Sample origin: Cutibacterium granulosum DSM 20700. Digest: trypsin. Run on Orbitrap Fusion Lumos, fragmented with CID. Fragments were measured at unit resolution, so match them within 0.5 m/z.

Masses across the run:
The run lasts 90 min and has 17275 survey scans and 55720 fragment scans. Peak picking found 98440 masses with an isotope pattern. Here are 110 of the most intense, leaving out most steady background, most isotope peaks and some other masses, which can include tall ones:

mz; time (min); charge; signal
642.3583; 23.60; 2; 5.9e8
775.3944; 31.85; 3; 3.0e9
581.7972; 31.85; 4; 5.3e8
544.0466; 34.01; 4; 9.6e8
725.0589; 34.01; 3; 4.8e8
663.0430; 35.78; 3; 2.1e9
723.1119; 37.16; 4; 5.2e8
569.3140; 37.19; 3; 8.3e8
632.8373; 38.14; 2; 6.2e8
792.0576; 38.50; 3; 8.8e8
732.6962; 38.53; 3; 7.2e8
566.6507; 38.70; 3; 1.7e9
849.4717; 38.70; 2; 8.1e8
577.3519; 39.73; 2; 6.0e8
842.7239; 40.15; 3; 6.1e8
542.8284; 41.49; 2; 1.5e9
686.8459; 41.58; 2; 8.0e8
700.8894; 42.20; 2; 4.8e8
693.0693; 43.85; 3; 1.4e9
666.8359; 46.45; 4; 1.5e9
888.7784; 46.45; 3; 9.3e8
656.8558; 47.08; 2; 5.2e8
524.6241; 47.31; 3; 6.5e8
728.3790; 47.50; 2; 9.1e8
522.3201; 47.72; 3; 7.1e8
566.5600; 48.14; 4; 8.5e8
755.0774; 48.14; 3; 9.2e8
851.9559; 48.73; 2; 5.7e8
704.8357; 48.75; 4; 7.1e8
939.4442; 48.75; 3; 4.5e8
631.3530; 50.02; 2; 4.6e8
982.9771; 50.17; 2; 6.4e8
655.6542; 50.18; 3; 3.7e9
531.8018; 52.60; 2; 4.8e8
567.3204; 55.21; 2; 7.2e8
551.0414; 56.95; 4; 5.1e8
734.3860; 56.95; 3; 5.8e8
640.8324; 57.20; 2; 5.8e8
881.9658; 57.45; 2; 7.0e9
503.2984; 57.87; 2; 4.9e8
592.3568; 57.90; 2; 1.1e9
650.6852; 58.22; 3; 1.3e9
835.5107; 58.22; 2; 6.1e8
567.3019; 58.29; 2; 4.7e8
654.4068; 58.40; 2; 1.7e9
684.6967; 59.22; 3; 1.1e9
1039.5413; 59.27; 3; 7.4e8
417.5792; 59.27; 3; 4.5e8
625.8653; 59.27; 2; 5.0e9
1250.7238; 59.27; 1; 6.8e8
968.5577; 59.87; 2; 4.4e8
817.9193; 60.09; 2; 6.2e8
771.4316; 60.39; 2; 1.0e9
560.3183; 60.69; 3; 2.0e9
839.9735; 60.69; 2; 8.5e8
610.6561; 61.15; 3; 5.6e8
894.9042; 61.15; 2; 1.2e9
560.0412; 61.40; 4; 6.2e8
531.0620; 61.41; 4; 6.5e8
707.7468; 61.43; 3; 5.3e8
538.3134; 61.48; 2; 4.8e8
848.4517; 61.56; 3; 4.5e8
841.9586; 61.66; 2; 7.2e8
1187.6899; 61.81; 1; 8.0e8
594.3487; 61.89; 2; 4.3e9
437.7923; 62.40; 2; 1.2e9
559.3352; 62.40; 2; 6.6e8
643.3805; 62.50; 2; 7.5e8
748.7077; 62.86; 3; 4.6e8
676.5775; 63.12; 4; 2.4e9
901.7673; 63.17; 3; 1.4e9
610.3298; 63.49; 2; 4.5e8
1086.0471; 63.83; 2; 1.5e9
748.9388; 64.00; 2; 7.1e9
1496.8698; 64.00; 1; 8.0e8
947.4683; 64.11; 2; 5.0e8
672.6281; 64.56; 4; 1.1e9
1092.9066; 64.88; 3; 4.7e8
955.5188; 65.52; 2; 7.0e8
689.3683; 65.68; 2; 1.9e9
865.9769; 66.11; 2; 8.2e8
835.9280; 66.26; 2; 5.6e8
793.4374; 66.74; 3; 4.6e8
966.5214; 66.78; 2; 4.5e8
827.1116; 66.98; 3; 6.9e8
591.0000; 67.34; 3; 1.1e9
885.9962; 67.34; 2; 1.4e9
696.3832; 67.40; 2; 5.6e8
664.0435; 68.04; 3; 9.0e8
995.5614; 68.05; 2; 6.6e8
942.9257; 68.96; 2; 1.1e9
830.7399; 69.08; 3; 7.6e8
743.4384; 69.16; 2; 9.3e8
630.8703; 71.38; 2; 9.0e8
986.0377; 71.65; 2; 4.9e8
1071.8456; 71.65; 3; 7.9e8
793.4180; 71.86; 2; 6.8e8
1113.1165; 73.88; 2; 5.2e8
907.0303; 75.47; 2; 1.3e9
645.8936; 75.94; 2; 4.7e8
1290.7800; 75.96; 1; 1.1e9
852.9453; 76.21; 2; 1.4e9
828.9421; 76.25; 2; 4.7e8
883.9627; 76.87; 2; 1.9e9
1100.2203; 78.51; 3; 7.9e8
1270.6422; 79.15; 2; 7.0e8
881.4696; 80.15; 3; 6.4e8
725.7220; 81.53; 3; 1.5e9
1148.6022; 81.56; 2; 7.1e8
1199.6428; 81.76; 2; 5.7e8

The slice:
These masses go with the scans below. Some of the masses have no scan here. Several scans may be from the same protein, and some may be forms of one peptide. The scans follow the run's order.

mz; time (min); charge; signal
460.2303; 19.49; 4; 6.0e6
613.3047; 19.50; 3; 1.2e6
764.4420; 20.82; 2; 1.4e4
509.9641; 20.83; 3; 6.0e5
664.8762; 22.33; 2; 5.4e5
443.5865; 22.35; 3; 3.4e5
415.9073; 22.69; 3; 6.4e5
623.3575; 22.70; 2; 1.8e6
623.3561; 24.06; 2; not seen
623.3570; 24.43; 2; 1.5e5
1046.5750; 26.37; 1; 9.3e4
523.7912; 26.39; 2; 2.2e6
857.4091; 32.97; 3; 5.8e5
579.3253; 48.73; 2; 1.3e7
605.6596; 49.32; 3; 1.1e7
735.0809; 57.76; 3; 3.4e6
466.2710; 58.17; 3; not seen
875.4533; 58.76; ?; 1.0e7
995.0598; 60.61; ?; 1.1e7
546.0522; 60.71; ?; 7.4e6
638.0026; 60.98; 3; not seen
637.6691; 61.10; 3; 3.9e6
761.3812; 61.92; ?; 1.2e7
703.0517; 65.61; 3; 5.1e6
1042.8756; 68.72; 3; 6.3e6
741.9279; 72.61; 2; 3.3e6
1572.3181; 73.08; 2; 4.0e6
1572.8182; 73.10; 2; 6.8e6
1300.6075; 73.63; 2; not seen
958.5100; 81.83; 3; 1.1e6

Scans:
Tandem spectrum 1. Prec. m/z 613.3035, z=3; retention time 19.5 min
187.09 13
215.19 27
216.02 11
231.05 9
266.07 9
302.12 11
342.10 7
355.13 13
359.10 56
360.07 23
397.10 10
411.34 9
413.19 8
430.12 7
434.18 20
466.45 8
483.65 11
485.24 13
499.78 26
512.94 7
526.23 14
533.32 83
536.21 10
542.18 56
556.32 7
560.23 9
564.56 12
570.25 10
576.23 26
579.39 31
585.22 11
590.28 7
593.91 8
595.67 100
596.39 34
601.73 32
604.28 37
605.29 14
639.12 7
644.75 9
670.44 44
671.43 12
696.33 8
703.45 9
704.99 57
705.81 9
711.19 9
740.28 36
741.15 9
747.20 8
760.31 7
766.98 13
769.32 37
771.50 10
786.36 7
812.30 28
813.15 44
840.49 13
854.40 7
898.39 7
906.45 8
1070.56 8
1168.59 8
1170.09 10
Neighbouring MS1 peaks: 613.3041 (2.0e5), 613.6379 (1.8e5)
Leading candidate: LTSQGSHETQVHVQMR [99%]
Protein: Nicotinate-nucleotide pyrophosphorylase [carboxylating] (L860_05385, A0A9X5R151)
Interpreted peaks: 434.18 y3 | 533.32 y4 | 670.44 y5 | 769.32 y6 | 499.78 y8++ | 564.56 y9++ | 704.99 y12++ | 512.94 y13+++ | 812.30 y14++ | 542.18 y14+++ | 215.19 b2 | 302.12 b3 | 430.12 b4 | 711.19 b7 | 840.49 b8 | 1168.59 b11 | 585.22 b11++ | 766.98 b14++ | 413.19 b4-NH3 | 556.32 b6-H2O | 526.23 b10-H2O++ | 187.09 a2 | 671.43 y5 13C

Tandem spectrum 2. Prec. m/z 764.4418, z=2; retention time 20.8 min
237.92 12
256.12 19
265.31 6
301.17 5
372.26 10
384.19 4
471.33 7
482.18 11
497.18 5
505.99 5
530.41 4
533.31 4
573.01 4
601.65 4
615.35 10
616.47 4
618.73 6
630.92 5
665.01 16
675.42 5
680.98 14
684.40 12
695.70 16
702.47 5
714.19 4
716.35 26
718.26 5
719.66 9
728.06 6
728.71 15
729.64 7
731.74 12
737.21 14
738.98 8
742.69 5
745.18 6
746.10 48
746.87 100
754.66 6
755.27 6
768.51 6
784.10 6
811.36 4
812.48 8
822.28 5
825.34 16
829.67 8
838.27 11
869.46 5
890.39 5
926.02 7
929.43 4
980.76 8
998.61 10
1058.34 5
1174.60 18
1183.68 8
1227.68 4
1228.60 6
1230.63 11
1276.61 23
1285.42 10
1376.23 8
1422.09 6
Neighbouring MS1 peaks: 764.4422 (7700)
Leading candidate: AKVTAEVLGETKGPK [99%]
Protein: Large ribosomal subunit protein bL21 (rplU, A0A9X5LTM2)
Interpreted peaks: 301.17 y3 | 530.41 y5 | 716.35 y7 | 829.67 y8 | 615.35 y12++ | 665.01 y13++ | 471.33 b5 | 869.46 b9 | 998.61 b10 | 1227.68 b12 | 811.36 y8-H2O | 372.26 a4

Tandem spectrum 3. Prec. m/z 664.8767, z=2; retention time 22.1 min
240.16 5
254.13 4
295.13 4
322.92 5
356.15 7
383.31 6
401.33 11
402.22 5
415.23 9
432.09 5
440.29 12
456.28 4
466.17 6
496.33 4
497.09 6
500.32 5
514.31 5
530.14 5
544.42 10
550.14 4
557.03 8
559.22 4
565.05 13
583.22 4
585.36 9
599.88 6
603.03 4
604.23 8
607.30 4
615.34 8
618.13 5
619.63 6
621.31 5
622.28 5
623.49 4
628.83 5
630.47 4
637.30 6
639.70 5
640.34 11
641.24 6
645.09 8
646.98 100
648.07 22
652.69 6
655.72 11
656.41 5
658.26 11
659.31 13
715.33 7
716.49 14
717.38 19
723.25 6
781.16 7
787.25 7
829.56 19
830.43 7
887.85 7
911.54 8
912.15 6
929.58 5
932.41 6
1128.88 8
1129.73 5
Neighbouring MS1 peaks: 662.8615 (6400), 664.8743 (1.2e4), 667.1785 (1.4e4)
Relative to scan 2, the neutral mass is about 199.13 Da lighter. Recurring here: that scan's y7, y8 and y12++. Shifted by that mass, divided by the ion's charge: scan 2's y13++ to 565.05 (y11++ here).
Leading candidate: VTAEVLGETKGPK [99%]
Protein: Large ribosomal subunit protein bL21 (rplU, A0A9X5LTM2)
Interpreted peaks: 659.31 y6 | 716.49 y7 | 829.56 y8 | 415.23 y8++ | 565.05 y11++ | 615.34 y12++ | 401.33 b4 | 500.32 b5 | 911.54 y9-NH3 | 383.31 b4-H2O | 655.72 parent-H2O++ | 830.43 y8 13C

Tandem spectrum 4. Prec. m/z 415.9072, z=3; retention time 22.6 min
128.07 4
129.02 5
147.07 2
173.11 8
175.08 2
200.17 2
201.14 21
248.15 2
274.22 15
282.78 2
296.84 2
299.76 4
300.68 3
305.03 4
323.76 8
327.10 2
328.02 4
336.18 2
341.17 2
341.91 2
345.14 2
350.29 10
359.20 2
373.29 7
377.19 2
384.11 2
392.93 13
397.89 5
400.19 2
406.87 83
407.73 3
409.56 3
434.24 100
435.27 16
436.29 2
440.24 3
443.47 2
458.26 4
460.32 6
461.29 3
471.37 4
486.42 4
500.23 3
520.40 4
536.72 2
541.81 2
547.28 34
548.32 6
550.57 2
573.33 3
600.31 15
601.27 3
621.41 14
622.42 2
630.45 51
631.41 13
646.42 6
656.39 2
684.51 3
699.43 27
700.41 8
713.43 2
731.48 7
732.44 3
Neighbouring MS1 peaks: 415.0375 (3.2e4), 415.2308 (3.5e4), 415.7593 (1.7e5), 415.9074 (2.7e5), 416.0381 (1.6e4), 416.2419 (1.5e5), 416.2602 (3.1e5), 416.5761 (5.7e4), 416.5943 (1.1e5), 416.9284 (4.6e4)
Relative to scan 2, the neutral mass is about 282.17 Da lighter. The peaks in common include scan 2's b5. Shifted by that mass: scan 2's y5 to 248.15 (y2 here), y7 to 434.24 (y4 here), y8 to 547.28 (y5 here).
Leading candidate: AKVTAEVLGETK [99%]
Protein: Large ribosomal subunit protein bL21 (rplU, A0A9X5LTM2)
Interpreted peaks: 147.07 y1 | 248.15 y2 | 377.19 y3 | 434.24 y4 | 547.28 y5 | 274.22 y5++ | 646.42 y6 | 323.76 y6++ | 200.17 b2 | 400.19 b4 | 471.37 b5 | 600.31 b6 | 699.43 b7 | 350.29 b7++ | 406.87 b8++ | 548.32 y5 13C | 601.27 b6 13C | 700.41 b7 13C

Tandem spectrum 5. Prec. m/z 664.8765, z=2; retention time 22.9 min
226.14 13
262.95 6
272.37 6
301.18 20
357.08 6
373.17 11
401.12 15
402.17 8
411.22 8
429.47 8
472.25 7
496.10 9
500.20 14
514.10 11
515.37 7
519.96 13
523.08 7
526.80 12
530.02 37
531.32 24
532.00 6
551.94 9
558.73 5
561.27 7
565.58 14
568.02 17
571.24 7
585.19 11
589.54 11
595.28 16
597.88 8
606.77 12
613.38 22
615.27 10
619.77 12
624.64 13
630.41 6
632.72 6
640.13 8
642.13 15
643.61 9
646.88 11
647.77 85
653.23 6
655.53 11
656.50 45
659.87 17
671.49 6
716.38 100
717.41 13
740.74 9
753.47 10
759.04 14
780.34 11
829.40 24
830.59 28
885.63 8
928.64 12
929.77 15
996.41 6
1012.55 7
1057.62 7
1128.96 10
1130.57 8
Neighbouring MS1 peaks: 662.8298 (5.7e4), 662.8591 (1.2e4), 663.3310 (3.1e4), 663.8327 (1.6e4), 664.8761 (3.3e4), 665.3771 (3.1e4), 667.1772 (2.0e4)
The same precursor as scan 3. Shared peaks include that scan's b4, b5, y7, y8 and y12++.
Leading candidate: VTAEVLGETKGPK [99%]
Protein: Large ribosomal subunit protein bL21 (rplU, A0A9X5LTM2)
Interpreted peaks: 301.18 y3 | 429.47 y4 | 716.38 y7 | 829.40 y8 | 928.64 y9 | 615.27 y12++ | 272.37 b3 | 401.12 b4 | 500.20 b5 | 613.38 b6 | 226.14 y2-H2O | 411.22 y4-H2O | 595.28 b6-H2O | 373.17 a4 | 472.25 a5 | 717.41 y7 13C

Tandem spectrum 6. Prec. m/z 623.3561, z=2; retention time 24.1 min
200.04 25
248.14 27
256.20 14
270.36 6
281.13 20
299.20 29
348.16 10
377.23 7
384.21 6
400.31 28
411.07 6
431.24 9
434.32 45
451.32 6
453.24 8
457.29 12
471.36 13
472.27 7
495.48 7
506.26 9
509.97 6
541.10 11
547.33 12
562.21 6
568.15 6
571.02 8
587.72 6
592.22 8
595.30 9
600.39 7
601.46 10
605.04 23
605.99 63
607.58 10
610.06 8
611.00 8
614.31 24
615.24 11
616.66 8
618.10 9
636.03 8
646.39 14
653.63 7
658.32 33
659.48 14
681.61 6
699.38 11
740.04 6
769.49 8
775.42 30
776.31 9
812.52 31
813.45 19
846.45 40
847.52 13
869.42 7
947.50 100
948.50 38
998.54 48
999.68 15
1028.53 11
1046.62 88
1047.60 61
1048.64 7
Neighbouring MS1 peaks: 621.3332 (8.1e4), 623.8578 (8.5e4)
Same neutral mass as scan 4, in a different charge state. Recurring here: scan 4's b5, b6, b7, y2, y3, y4, y5 and y6.
Leading candidate: AKVTAEVLGETK [99%]
Protein: Large ribosomal subunit protein bL21 (rplU, A0A9X5LTM2)
Interpreted peaks: 248.14 y2 | 377.23 y3 | 434.32 y4 | 547.33 y5 | 646.39 y6 | 775.42 y7 | 846.45 y8 | 947.50 y9 | 1046.62 y10 | 200.04 b2 | 299.20 b3 | 400.31 b4 | 471.36 b5 | 600.39 b6 | 699.38 b7 | 812.52 b8 | 869.42 b9 | 998.54 b10 | 1028.53 y10-H2O | 281.13 b3-H2O | 453.24 b5-H2O | 614.31 parent-H2O++ | 776.31 y7 13C | 813.45 b8 13C | 847.52 y8 13C | 948.50 y9 13C | 999.68 b10 13C | 1047.60 y10 13C

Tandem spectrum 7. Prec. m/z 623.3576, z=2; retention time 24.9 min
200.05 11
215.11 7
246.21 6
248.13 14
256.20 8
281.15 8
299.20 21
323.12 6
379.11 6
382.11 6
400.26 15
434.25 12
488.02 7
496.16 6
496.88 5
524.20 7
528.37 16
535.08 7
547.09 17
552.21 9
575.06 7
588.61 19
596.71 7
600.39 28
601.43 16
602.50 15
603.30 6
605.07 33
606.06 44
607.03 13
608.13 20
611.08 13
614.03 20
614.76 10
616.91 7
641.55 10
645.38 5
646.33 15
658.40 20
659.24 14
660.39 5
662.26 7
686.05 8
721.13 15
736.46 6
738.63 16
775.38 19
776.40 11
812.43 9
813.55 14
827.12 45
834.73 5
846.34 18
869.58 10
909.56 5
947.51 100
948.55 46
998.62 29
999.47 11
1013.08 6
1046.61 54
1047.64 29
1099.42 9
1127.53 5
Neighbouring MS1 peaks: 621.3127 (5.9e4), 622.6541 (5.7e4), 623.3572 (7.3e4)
Same neutral mass as scan 4, at another charge, but 2 min later. The peaks in common include that scan's b2, b4, b6, y2, y4 and y6.
Leading candidate: AKVTAEVLGETK [99%]
Protein: Large ribosomal subunit protein bL21 (rplU, A0A9X5LTM2)
Interpreted peaks: 248.13 y2 | 434.25 y4 | 646.33 y6 | 775.38 y7 | 846.34 y8 | 947.51 y9 | 1046.61 y10 | 200.05 b2 | 299.20 b3 | 400.26 b4 | 600.39 b6 | 812.43 b8 | 869.58 b9 | 998.62 b10 | 281.15 b3-H2O | 382.11 b4-H2O | 776.40 y7 13C | 948.55 y9 13C | 999.47 b10 13C | 1047.64 y10 13C

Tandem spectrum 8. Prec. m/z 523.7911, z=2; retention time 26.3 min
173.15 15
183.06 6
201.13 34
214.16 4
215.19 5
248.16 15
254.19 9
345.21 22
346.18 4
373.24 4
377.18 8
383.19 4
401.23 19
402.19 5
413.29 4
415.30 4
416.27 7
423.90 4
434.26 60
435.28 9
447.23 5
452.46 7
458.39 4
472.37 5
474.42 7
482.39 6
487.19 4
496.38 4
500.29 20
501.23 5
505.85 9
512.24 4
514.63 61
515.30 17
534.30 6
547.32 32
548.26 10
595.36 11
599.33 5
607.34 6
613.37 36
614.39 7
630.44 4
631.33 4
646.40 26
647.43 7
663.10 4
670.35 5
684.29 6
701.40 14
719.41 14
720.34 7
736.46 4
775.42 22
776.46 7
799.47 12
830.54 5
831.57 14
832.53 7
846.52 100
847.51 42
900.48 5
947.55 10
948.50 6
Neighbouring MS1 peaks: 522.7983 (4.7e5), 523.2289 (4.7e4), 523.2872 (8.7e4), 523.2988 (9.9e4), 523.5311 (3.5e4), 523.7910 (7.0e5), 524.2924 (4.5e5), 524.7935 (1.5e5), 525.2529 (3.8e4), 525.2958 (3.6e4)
Relative to scan 6, this peptide measures about 199.13 Da lighter. Shared peaks include that scan's y2, y3, y4, y5, y6, y7, y8 and y9. Shifted by that mass: scan 6's b4 to 201.13 (b2 here), b6 to 401.23 (b4 here), b7 to 500.29 (b5 here), b8 to 613.37 (b6 here), b9 to 670.35 (b7 here).
Leading candidate: VTAEVLGETK [99%]
Protein: Large ribosomal subunit protein bL21 (rplU, A0A9X5LTM2)
Interpreted peaks: 248.16 y2 | 377.18 y3 | 434.26 y4 | 547.32 y5 | 646.40 y6 | 775.42 y7 | 846.52 y8 | 423.90 y8++ | 947.55 y9 | 474.42 y9++ | 201.13 b2 | 401.23 b4 | 500.29 b5 | 613.37 b6 | 670.35 b7 | 799.47 b8 | 900.48 b9 | 416.27 y4-H2O | 183.06 b2-H2O | 254.19 b3-H2O | 383.19 b4-H2O | 595.36 b6-H2O | 173.15 a2 | 373.24 a4 | 514.63 parent-H2O++ | 402.19 b4 13C | 435.28 y4 13C | 501.23 b5 13C | 548.26 y5 13C | 614.39 b6 13C | 647.43 y6 13C | 776.46 y7 13C | 847.51 y8 13C | 948.50 y9 13C

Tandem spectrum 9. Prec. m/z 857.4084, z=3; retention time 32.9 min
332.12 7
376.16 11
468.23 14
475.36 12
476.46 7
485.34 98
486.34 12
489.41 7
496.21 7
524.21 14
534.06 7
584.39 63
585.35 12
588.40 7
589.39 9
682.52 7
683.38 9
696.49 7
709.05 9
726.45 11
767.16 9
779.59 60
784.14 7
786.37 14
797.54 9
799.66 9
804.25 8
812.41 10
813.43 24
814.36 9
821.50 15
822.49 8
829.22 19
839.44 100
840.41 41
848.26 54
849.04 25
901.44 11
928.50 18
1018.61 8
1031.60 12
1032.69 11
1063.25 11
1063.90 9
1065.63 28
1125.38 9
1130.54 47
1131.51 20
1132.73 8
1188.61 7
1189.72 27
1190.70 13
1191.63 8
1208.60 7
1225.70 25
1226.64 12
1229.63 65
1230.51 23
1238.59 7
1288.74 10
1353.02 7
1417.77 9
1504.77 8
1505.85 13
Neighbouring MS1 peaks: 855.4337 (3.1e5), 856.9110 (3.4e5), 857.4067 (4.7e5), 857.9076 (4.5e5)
Leading candidate: none found

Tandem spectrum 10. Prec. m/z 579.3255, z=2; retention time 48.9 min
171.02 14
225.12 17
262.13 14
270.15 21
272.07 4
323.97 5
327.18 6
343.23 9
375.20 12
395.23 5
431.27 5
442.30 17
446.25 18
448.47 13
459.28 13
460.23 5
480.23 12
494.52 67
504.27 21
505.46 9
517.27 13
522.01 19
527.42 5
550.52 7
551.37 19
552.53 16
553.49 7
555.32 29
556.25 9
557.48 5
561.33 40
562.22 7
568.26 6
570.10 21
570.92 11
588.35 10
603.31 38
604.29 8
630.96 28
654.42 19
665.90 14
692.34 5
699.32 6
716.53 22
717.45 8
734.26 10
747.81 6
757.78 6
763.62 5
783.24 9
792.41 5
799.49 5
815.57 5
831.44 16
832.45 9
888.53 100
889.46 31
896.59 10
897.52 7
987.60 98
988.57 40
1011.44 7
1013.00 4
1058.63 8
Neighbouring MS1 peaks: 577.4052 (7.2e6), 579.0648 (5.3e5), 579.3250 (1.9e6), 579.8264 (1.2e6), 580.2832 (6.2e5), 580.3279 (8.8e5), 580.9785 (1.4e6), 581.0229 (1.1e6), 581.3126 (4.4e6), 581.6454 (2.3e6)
Leading candidate: VAVGDIVEIDK [99%]
Protein: Large ribosomal subunit protein bL21 (rplU, A0A9X5LTM2)
Interpreted peaks: 262.13 y2 | 375.20 y3 | 504.27 y4 | 603.31 y5 | 716.53 y6 | 831.44 y7 | 888.53 y8 | 987.60 y9 | 494.52 y9++ | 1058.63 y10 | 171.02 b2 | 270.15 b3 | 327.18 b4 | 442.30 b5 | 555.32 b6 | 654.42 b7 | 896.59 b9 | 1011.44 b10 | 699.32 y6-NH3 | 527.42 a6 | 505.46 y4 13C | 556.25 b6 13C | 604.29 y5 13C | 717.45 y6 13C | 832.45 y7 13C | 889.46 y8 13C | 897.52 b9 13C | 988.57 y9 13C

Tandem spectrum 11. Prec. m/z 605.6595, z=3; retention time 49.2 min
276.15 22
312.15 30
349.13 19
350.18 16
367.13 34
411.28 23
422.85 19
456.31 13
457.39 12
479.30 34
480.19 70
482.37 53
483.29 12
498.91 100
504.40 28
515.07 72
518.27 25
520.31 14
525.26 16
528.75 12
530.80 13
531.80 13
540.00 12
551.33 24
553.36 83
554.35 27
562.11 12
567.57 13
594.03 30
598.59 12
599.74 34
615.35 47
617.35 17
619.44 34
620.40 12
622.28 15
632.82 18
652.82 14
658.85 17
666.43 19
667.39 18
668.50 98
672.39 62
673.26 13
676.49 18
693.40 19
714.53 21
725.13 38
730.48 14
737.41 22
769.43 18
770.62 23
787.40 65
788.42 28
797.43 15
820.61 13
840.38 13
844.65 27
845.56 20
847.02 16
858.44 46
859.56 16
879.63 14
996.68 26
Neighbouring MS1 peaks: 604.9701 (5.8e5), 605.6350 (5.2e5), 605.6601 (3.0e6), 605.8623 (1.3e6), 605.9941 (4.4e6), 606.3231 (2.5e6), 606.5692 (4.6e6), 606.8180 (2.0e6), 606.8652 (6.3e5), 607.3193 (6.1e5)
Leading candidate: DNHIAAAGSVAAALAAVHR [99%]
Protein: Nicotinate-nucleotide pyrophosphorylase [carboxylating] (L860_05385, A0A9X5R151)
Interpreted peaks: 312.15 y2 | 411.28 y3 | 482.37 y4 | 553.36 y5 | 666.43 y6 | 737.41 y7 | 879.63 y9 | 562.11 y12++ | 632.82 y14++ | 668.50 y15++ | 725.13 y16++ | 367.13 b3 | 480.19 b4 | 551.33 b5 | 276.15 b5++ | 622.28 b6 | 693.40 b7 | 504.40 b11++ | 540.00 b12++ | 349.13 b3-H2O | 530.80 b12-H2O++ | 599.74 parent-H2O+++ | 483.29 y4 13C | 554.35 y5 13C

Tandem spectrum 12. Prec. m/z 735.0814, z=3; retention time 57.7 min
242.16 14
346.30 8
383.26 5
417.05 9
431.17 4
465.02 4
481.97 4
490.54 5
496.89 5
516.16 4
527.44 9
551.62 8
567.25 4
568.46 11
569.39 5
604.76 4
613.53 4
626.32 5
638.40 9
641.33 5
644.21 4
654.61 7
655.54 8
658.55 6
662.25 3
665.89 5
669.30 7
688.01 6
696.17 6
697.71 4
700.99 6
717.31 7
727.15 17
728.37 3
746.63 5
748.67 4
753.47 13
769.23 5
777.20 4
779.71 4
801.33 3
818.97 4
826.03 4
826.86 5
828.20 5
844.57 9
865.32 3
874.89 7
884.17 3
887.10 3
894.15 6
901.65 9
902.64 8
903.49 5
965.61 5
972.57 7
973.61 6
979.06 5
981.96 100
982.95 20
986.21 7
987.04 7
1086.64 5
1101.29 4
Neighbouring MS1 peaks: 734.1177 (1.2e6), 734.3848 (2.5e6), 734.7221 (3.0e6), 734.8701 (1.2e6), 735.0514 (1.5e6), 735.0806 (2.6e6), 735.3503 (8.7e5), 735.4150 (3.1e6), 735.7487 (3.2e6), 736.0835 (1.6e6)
Leading candidate: LKPVDVEEPFALNLAGHVVR [75%] or other [25%]
Protein: DNA 3'-5' helicase (H641_02222, U1FE45), if the peptide is right
Interpreted peaks: 567.25 y5 | 638.40 y6 | 826.03 y15++ | 981.96 y18++ | 242.16 b2 | 727.15 b13++ | 818.97 b15++ | 965.61 b18++ | 753.47 a7

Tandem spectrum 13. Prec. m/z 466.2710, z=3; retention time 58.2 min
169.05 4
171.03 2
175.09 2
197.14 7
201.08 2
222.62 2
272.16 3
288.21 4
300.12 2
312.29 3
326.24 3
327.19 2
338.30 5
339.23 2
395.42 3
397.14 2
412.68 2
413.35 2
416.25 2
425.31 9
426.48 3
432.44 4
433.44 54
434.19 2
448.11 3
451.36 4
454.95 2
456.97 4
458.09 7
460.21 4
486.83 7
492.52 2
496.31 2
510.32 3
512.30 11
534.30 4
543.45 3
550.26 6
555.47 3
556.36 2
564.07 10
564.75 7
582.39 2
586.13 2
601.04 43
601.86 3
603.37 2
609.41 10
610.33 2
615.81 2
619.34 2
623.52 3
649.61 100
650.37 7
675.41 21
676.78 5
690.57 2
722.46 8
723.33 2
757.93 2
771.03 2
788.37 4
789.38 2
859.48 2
Leading candidate: VPDIALIYSHLR [99%]
Protein: DNA 3'-5' helicase (H641_02222, U1FE45)
Interpreted peaks: 175.09 y1 | 288.21 y2 | 425.31 y3 | 512.30 y4 | 675.41 y5 | 788.37 y6 | 451.36 y7++ | 543.45 y9++ | 601.04 y10++ | 649.61 y11++ | 433.44 y11+++ | 197.14 b2 | 312.29 b3 | 496.31 b5 | 609.41 b6 | 722.46 b7 | 555.47 b10++ | 426.48 y3 13C | 610.33 b6 13C | 723.33 b7 13C | 789.38 y6 13C

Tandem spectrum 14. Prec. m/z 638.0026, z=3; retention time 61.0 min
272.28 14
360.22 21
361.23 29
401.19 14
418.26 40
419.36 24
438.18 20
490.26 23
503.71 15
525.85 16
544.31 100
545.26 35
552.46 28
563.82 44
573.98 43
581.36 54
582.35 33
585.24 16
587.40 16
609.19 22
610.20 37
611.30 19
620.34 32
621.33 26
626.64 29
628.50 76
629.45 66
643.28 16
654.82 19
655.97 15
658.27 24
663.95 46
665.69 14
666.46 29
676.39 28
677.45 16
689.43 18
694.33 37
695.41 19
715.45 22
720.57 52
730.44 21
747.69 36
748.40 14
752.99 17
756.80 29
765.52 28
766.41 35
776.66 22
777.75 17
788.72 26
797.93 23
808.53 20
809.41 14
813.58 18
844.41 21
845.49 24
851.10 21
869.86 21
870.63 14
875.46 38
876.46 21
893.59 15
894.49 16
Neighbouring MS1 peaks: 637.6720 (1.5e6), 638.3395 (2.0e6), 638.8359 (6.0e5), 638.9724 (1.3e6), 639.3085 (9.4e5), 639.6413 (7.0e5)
Leading candidate: GHAVTAVGDPLQAIYGWR as its M+1 isotope [99%]
Protein: DNA 3'-5' helicase (H641_02222, U1FE45)
Interpreted peaks: 361.23 y2 | 418.26 y3 | 581.36 y4 | 694.33 y5 | 765.52 y6 | 893.59 y7 | 552.46 y9++ | 610.20 y10++ | 808.53 b9 | 573.98 b12++ | 747.69 b15++ | 401.19 y3-NH3 | 748.40 y6-NH3 | 875.46 y7-H2O | 695.41 y5 13C | 809.41 b9 13C

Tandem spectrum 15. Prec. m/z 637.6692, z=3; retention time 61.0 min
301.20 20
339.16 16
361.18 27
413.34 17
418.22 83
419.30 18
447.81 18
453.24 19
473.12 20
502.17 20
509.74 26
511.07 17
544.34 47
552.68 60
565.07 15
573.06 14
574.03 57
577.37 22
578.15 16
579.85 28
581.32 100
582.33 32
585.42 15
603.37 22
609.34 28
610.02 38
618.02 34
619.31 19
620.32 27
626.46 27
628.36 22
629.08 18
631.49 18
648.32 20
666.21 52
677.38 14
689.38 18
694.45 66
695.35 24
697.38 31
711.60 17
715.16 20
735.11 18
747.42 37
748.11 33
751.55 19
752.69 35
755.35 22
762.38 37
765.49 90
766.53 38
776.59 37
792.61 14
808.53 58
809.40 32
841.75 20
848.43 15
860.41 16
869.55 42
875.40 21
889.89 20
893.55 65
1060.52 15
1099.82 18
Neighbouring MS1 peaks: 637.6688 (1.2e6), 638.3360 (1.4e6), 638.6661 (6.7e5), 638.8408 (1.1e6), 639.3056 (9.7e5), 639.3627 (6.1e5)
Leading candidate: GHAVTAVGDPLQAIYGWR [99%]
Protein: DNA 3'-5' helicase (H641_02222, U1FE45)
Interpreted peaks: 361.18 y2 | 418.22 y3 | 581.32 y4 | 694.45 y5 | 765.49 y6 | 893.55 y7 | 552.68 y9++ | 610.02 y10++ | 808.53 b9 | 453.24 b10++ | 509.74 b11++ | 574.03 b12++ | 609.34 b13++ | 666.21 b14++ | 677.38 y5-NH3 | 565.07 b12-H2O++ | 747.42 b15++ or y6-H2O | 419.30 y3 13C | 582.33 y4 13C | 695.35 y5 13C | 766.53 y6 13C | 809.40 b9 13C

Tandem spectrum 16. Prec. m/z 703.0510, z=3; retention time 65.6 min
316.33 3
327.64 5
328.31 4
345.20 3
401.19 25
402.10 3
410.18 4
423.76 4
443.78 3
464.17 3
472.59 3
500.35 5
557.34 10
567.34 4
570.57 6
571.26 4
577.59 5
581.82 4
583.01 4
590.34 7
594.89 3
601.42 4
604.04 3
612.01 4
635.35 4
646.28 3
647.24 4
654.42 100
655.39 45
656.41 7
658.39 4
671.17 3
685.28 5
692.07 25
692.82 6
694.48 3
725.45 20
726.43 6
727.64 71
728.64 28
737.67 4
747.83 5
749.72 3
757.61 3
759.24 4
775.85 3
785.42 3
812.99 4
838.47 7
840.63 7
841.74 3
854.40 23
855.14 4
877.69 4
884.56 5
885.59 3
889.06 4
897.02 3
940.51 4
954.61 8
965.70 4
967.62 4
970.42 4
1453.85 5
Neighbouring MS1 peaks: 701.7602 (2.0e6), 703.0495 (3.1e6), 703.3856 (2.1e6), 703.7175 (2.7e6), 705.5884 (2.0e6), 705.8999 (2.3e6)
Leading candidate: LRPDLYPVWELAPGVPER [99%]
Protein: DNA 3'-5' helicase (H641_02222, U1FE45)
Interpreted peaks: 401.19 y3 | 500.35 y4 | 557.34 y5 | 654.42 y6 | 725.45 y7 | 967.62 y9 | 954.61 b8 | 635.35 b10++ | 692.07 b11++ | 1453.85 b12 | 727.64 b12++ | 854.40 b15++ | 402.10 y3 13C | 655.39 y6 13C | 726.43 y7 13C

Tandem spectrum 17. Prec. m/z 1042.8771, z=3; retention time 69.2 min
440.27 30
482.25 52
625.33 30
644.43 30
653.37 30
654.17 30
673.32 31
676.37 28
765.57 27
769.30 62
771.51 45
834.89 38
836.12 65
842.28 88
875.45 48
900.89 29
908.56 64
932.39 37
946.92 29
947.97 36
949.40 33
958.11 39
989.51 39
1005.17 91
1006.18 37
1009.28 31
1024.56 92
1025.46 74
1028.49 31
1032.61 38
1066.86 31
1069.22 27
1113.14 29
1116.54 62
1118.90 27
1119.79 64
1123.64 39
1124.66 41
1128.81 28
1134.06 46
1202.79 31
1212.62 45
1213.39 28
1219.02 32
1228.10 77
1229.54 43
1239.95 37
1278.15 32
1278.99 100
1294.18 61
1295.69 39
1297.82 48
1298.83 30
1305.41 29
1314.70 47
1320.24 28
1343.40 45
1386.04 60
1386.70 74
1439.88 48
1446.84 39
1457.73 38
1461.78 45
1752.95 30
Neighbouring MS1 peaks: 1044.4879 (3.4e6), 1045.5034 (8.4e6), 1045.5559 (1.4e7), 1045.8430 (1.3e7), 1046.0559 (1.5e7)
Leading candidate: unassigned

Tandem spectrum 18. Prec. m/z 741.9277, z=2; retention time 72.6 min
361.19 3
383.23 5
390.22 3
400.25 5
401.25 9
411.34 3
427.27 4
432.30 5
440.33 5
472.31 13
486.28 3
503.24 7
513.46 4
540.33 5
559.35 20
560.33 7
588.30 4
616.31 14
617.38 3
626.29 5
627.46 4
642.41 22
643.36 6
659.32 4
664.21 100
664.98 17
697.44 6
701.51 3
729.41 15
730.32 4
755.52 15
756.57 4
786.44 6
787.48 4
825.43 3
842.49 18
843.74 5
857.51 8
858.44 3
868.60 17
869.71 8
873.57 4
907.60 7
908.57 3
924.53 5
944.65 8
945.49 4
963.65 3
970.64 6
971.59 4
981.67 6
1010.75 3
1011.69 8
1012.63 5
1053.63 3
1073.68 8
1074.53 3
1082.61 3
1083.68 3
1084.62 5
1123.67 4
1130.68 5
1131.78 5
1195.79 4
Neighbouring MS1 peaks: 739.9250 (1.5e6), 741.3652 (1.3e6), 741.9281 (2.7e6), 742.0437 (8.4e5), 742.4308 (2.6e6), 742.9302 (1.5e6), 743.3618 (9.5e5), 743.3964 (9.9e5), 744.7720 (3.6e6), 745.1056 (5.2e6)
Leading candidate: GVPVC(+57.02)LANLSALLR [99%]
Protein: DNA 3'-5' helicase (H641_02222, U1FE45)
Interpreted peaks: 401.25 y3 | 472.31 y4 | 559.35 y5 | 786.44 y7 | 857.51 y8 | 970.64 y9 | 1130.68 y10 | 664.21 y12++ | 626.29 b6 | 697.44 b7 | 924.53 b9 | 1082.61 b11 | 1195.79 b12 | 383.23 y3-H2O | 560.33 y5 13C | 787.48 y7 13C | 858.44 y8 13C | 971.59 y9 13C

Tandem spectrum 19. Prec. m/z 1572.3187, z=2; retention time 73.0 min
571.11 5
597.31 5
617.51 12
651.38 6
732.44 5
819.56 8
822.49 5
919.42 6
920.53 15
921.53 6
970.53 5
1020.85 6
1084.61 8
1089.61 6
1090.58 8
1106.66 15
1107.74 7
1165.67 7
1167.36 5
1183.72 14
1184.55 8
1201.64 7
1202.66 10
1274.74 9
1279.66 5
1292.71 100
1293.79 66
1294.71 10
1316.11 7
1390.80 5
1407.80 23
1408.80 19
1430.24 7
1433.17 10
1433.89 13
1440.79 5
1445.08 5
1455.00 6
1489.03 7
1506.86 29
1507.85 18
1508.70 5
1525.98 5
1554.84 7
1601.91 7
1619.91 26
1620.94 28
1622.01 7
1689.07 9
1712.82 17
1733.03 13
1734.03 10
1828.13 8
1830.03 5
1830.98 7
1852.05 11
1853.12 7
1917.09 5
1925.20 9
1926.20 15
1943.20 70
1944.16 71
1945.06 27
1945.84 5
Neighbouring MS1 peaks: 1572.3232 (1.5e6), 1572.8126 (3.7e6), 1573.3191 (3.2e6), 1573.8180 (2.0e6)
Leading candidate: VADEVGSSIELTPLLLVDGESVTSDKDGLGK [90%]
Protein: Large ribosomal subunit protein bL21 (rplU, A0A9X5LTM2)
Interpreted peaks: 617.51 y6 | 732.44 y7 | 819.56 y8 | 920.53 y9 | 1106.66 y11 | 1292.71 y13 | 1407.80 y14 | 1506.86 y15 | 1619.91 y16 | 1733.03 y17 | 1943.20 y19 | 1201.64 b12 | 1852.05 b18 | 1089.61 y11-NH3 | 1274.74 y13-H2O | 1390.80 y14-NH3 | 1601.91 y16-H2O | 1828.13 y18-H2O | 1925.20 y19-H2O | 1926.20 y19-NH3 | 970.53 b10-NH3 | 1183.72 b12-H2O | 921.53 y9 13C | 1107.74 y11 13C | 1184.55 b12-H2O 13C | 1293.79 y13 13C | 1408.80 y14 13C | 1507.85 y15 13C | 1620.94 y16 13C | 1734.03 y17 13C | 1853.12 b18 13C | 1944.16 y19 13C

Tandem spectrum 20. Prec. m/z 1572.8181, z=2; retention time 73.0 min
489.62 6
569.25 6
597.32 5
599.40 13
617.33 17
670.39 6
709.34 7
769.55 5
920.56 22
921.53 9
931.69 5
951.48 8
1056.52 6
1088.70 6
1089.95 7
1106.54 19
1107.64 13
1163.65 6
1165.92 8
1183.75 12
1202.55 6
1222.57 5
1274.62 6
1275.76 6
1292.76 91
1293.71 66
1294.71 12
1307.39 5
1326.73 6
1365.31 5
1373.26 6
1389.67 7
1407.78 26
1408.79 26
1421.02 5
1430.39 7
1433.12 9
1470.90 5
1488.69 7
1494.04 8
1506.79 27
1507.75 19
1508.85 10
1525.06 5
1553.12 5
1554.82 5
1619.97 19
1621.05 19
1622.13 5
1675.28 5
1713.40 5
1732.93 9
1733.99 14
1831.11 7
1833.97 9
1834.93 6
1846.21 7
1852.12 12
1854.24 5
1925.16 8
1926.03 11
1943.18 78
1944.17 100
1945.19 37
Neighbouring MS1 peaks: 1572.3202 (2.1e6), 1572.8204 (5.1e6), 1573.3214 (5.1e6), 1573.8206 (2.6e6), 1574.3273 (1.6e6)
Leading candidate: VADEVGSSIELTPLLLVDGESVTSDKDGLGK as its M+1 isotope [90%]
Protein: Large ribosomal subunit protein bL21 (rplU, A0A9X5LTM2)
Interpreted peaks: 617.33 y6 | 920.56 y9 | 1106.54 y11 | 1292.76 y13 | 1407.78 y14 | 1506.79 y15 | 1732.93 y17 | 1846.21 y18 | 1943.18 y19 | 1365.31 y27++ | 1525.06 b15 | 1852.12 b18 | 1470.90 b29++ | 599.40 y6-H2O | 1088.70 y11-H2O | 1274.62 y13-H2O | 1275.76 y13-NH3 | 1389.67 y14-H2O | 1925.16 y19-H2O | 1926.03 y19-NH3 | 1421.02 y28-H2O++ | 1183.75 b12-H2O | 1833.97 b18-H2O | 1619.97 y16 or b16-H2O | 921.53 y9 13C | 1107.64 y11 13C | 1293.71 y13 13C | 1408.79 y14 13C | 1507.75 y15 13C | 1834.93 b18-H2O 13C | 1944.17 y19 13C

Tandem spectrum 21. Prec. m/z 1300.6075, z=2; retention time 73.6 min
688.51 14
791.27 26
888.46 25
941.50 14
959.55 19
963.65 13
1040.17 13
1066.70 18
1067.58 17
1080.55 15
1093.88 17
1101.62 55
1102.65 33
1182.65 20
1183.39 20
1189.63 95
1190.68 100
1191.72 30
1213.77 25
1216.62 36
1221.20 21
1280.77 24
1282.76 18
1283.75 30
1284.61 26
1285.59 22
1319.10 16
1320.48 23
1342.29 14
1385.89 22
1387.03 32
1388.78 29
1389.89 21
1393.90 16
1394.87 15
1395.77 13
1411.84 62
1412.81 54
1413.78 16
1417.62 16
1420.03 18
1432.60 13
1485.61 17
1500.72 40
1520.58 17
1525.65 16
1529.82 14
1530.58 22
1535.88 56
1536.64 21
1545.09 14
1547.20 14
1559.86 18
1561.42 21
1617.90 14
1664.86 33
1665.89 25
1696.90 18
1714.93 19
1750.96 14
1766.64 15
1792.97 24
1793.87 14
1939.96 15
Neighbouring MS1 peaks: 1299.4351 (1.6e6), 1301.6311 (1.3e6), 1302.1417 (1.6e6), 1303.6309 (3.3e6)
Leading candidate: not identified

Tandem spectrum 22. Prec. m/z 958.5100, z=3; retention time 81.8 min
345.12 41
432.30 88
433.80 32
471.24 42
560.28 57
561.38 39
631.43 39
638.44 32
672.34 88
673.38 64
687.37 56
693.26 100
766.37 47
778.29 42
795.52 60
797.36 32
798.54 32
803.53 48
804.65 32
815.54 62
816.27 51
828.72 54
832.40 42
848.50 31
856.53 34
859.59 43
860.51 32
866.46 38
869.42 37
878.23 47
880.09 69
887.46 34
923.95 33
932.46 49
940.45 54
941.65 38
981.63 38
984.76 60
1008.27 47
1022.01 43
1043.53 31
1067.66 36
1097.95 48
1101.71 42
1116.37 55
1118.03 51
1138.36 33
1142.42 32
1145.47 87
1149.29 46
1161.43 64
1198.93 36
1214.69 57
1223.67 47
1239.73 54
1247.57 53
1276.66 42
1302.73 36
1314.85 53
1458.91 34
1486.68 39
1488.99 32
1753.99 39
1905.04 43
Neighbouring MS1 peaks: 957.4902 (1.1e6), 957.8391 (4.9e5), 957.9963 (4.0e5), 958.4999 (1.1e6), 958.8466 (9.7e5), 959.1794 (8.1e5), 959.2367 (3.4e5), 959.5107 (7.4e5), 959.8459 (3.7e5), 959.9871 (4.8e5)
Leading candidate: TMLNLVSQLSGVATATAAWVDALAGSPTK [90%]
Protein: Nicotinate-nucleotide pyrophosphorylase [carboxylating] (L860_05385, A0A9X5R151)
Interpreted peaks: 345.12 y3 | 432.30 y4 | 560.28 y6 | 673.38 y7 | 859.59 y9 | 816.27 y17++ | 1101.71 y23++ | 672.34 b6 | 887.46 b8 | 1008.27 b20++ | 869.42 b8-H2O

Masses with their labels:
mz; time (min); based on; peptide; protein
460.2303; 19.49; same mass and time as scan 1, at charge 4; LTSQGSHETQVHVQMR; Nicotinate-nucleotide pyrophosphorylase [carboxylating] (A0A9X5R151)
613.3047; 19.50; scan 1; LTSQGSHETQVHVQMR; Nicotinate-nucleotide pyrophosphorylase [carboxylating] (A0A9X5R151)
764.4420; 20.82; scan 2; AKVTAEVLGETKGPK; rplU
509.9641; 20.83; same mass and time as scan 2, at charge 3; AKVTAEVLGETKGPK; rplU
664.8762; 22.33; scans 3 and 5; VTAEVLGETKGPK; rplU
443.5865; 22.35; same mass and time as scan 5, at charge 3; VTAEVLGETKGPK; rplU
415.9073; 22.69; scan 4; AKVTAEVLGETK; rplU
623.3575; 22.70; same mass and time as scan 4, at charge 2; AKVTAEVLGETK; rplU
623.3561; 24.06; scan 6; AKVTAEVLGETK; rplU
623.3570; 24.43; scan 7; AKVTAEVLGETK; rplU
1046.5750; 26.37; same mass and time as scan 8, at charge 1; VTAEVLGETK; rplU
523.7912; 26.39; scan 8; VTAEVLGETK; rplU
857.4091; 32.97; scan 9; not assigned; -
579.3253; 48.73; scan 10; VAVGDIVEIDK; rplU
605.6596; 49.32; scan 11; DNHIAAAGSVAAALAAVHR; Nicotinate-nucleotide pyrophosphorylase [carboxylating] (A0A9X5R151)
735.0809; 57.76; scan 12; LKPVDVEEPFALNLAGHVVR (uncertain); DNA 3'-5' helicase (U1FE45), if the peptide is right
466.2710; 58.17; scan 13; VPDIALIYSHLR; DNA 3'-5' helicase (U1FE45)
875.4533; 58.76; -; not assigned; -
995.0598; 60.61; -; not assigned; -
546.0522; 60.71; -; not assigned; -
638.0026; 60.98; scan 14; GHAVTAVGDPLQAIYGWR as its M+1 isotope; DNA 3'-5' helicase (U1FE45)
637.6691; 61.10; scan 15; GHAVTAVGDPLQAIYGWR; DNA 3'-5' helicase (U1FE45)
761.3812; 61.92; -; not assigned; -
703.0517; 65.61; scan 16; LRPDLYPVWELAPGVPER; DNA 3'-5' helicase (U1FE45)
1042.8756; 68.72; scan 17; not assigned; -
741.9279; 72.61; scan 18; GVPVC(+57.02)LANLSALLR; DNA 3'-5' helicase (U1FE45)
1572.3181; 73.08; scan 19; VADEVGSSIELTPLLLVDGESVTSDKDGLGK; rplU
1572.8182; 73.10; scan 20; VADEVGSSIELTPLLLVDGESVTSDKDGLGK as its M+1 isotope; rplU
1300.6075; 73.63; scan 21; not assigned; -
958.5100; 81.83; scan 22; TMLNLVSQLSGVATATAAWVDALAGSPTK; Nicotinate-nucleotide pyrophosphorylase [carboxylating] (A0A9X5R151)

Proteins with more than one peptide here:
- Scans 1, 11 and 22: 3 peptides of Nicotinate-nucleotide pyrophosphorylase [carboxylating] (L860_05385, A0A9X5R151). These scans cover residues 89-104, 133-161 and 200-218 of its 312 residues.
- Scans 2, 3, 4, 5, 6, 7, 8, 10, 19 and 20: 6 peptides of Large ribosomal subunit protein bL21 (rplU, A0A9X5LTM2). These scans cover residues 14-70 of its 102 residues.
- Scans 13, 14, 15, 16 and 18: 4 peptides of DNA 3'-5' helicase (H641_02222, U1FE45). These scans cover residues 304-321, 461-486 and 946-963 of its 1083 residues. Scan 12 may belong here too.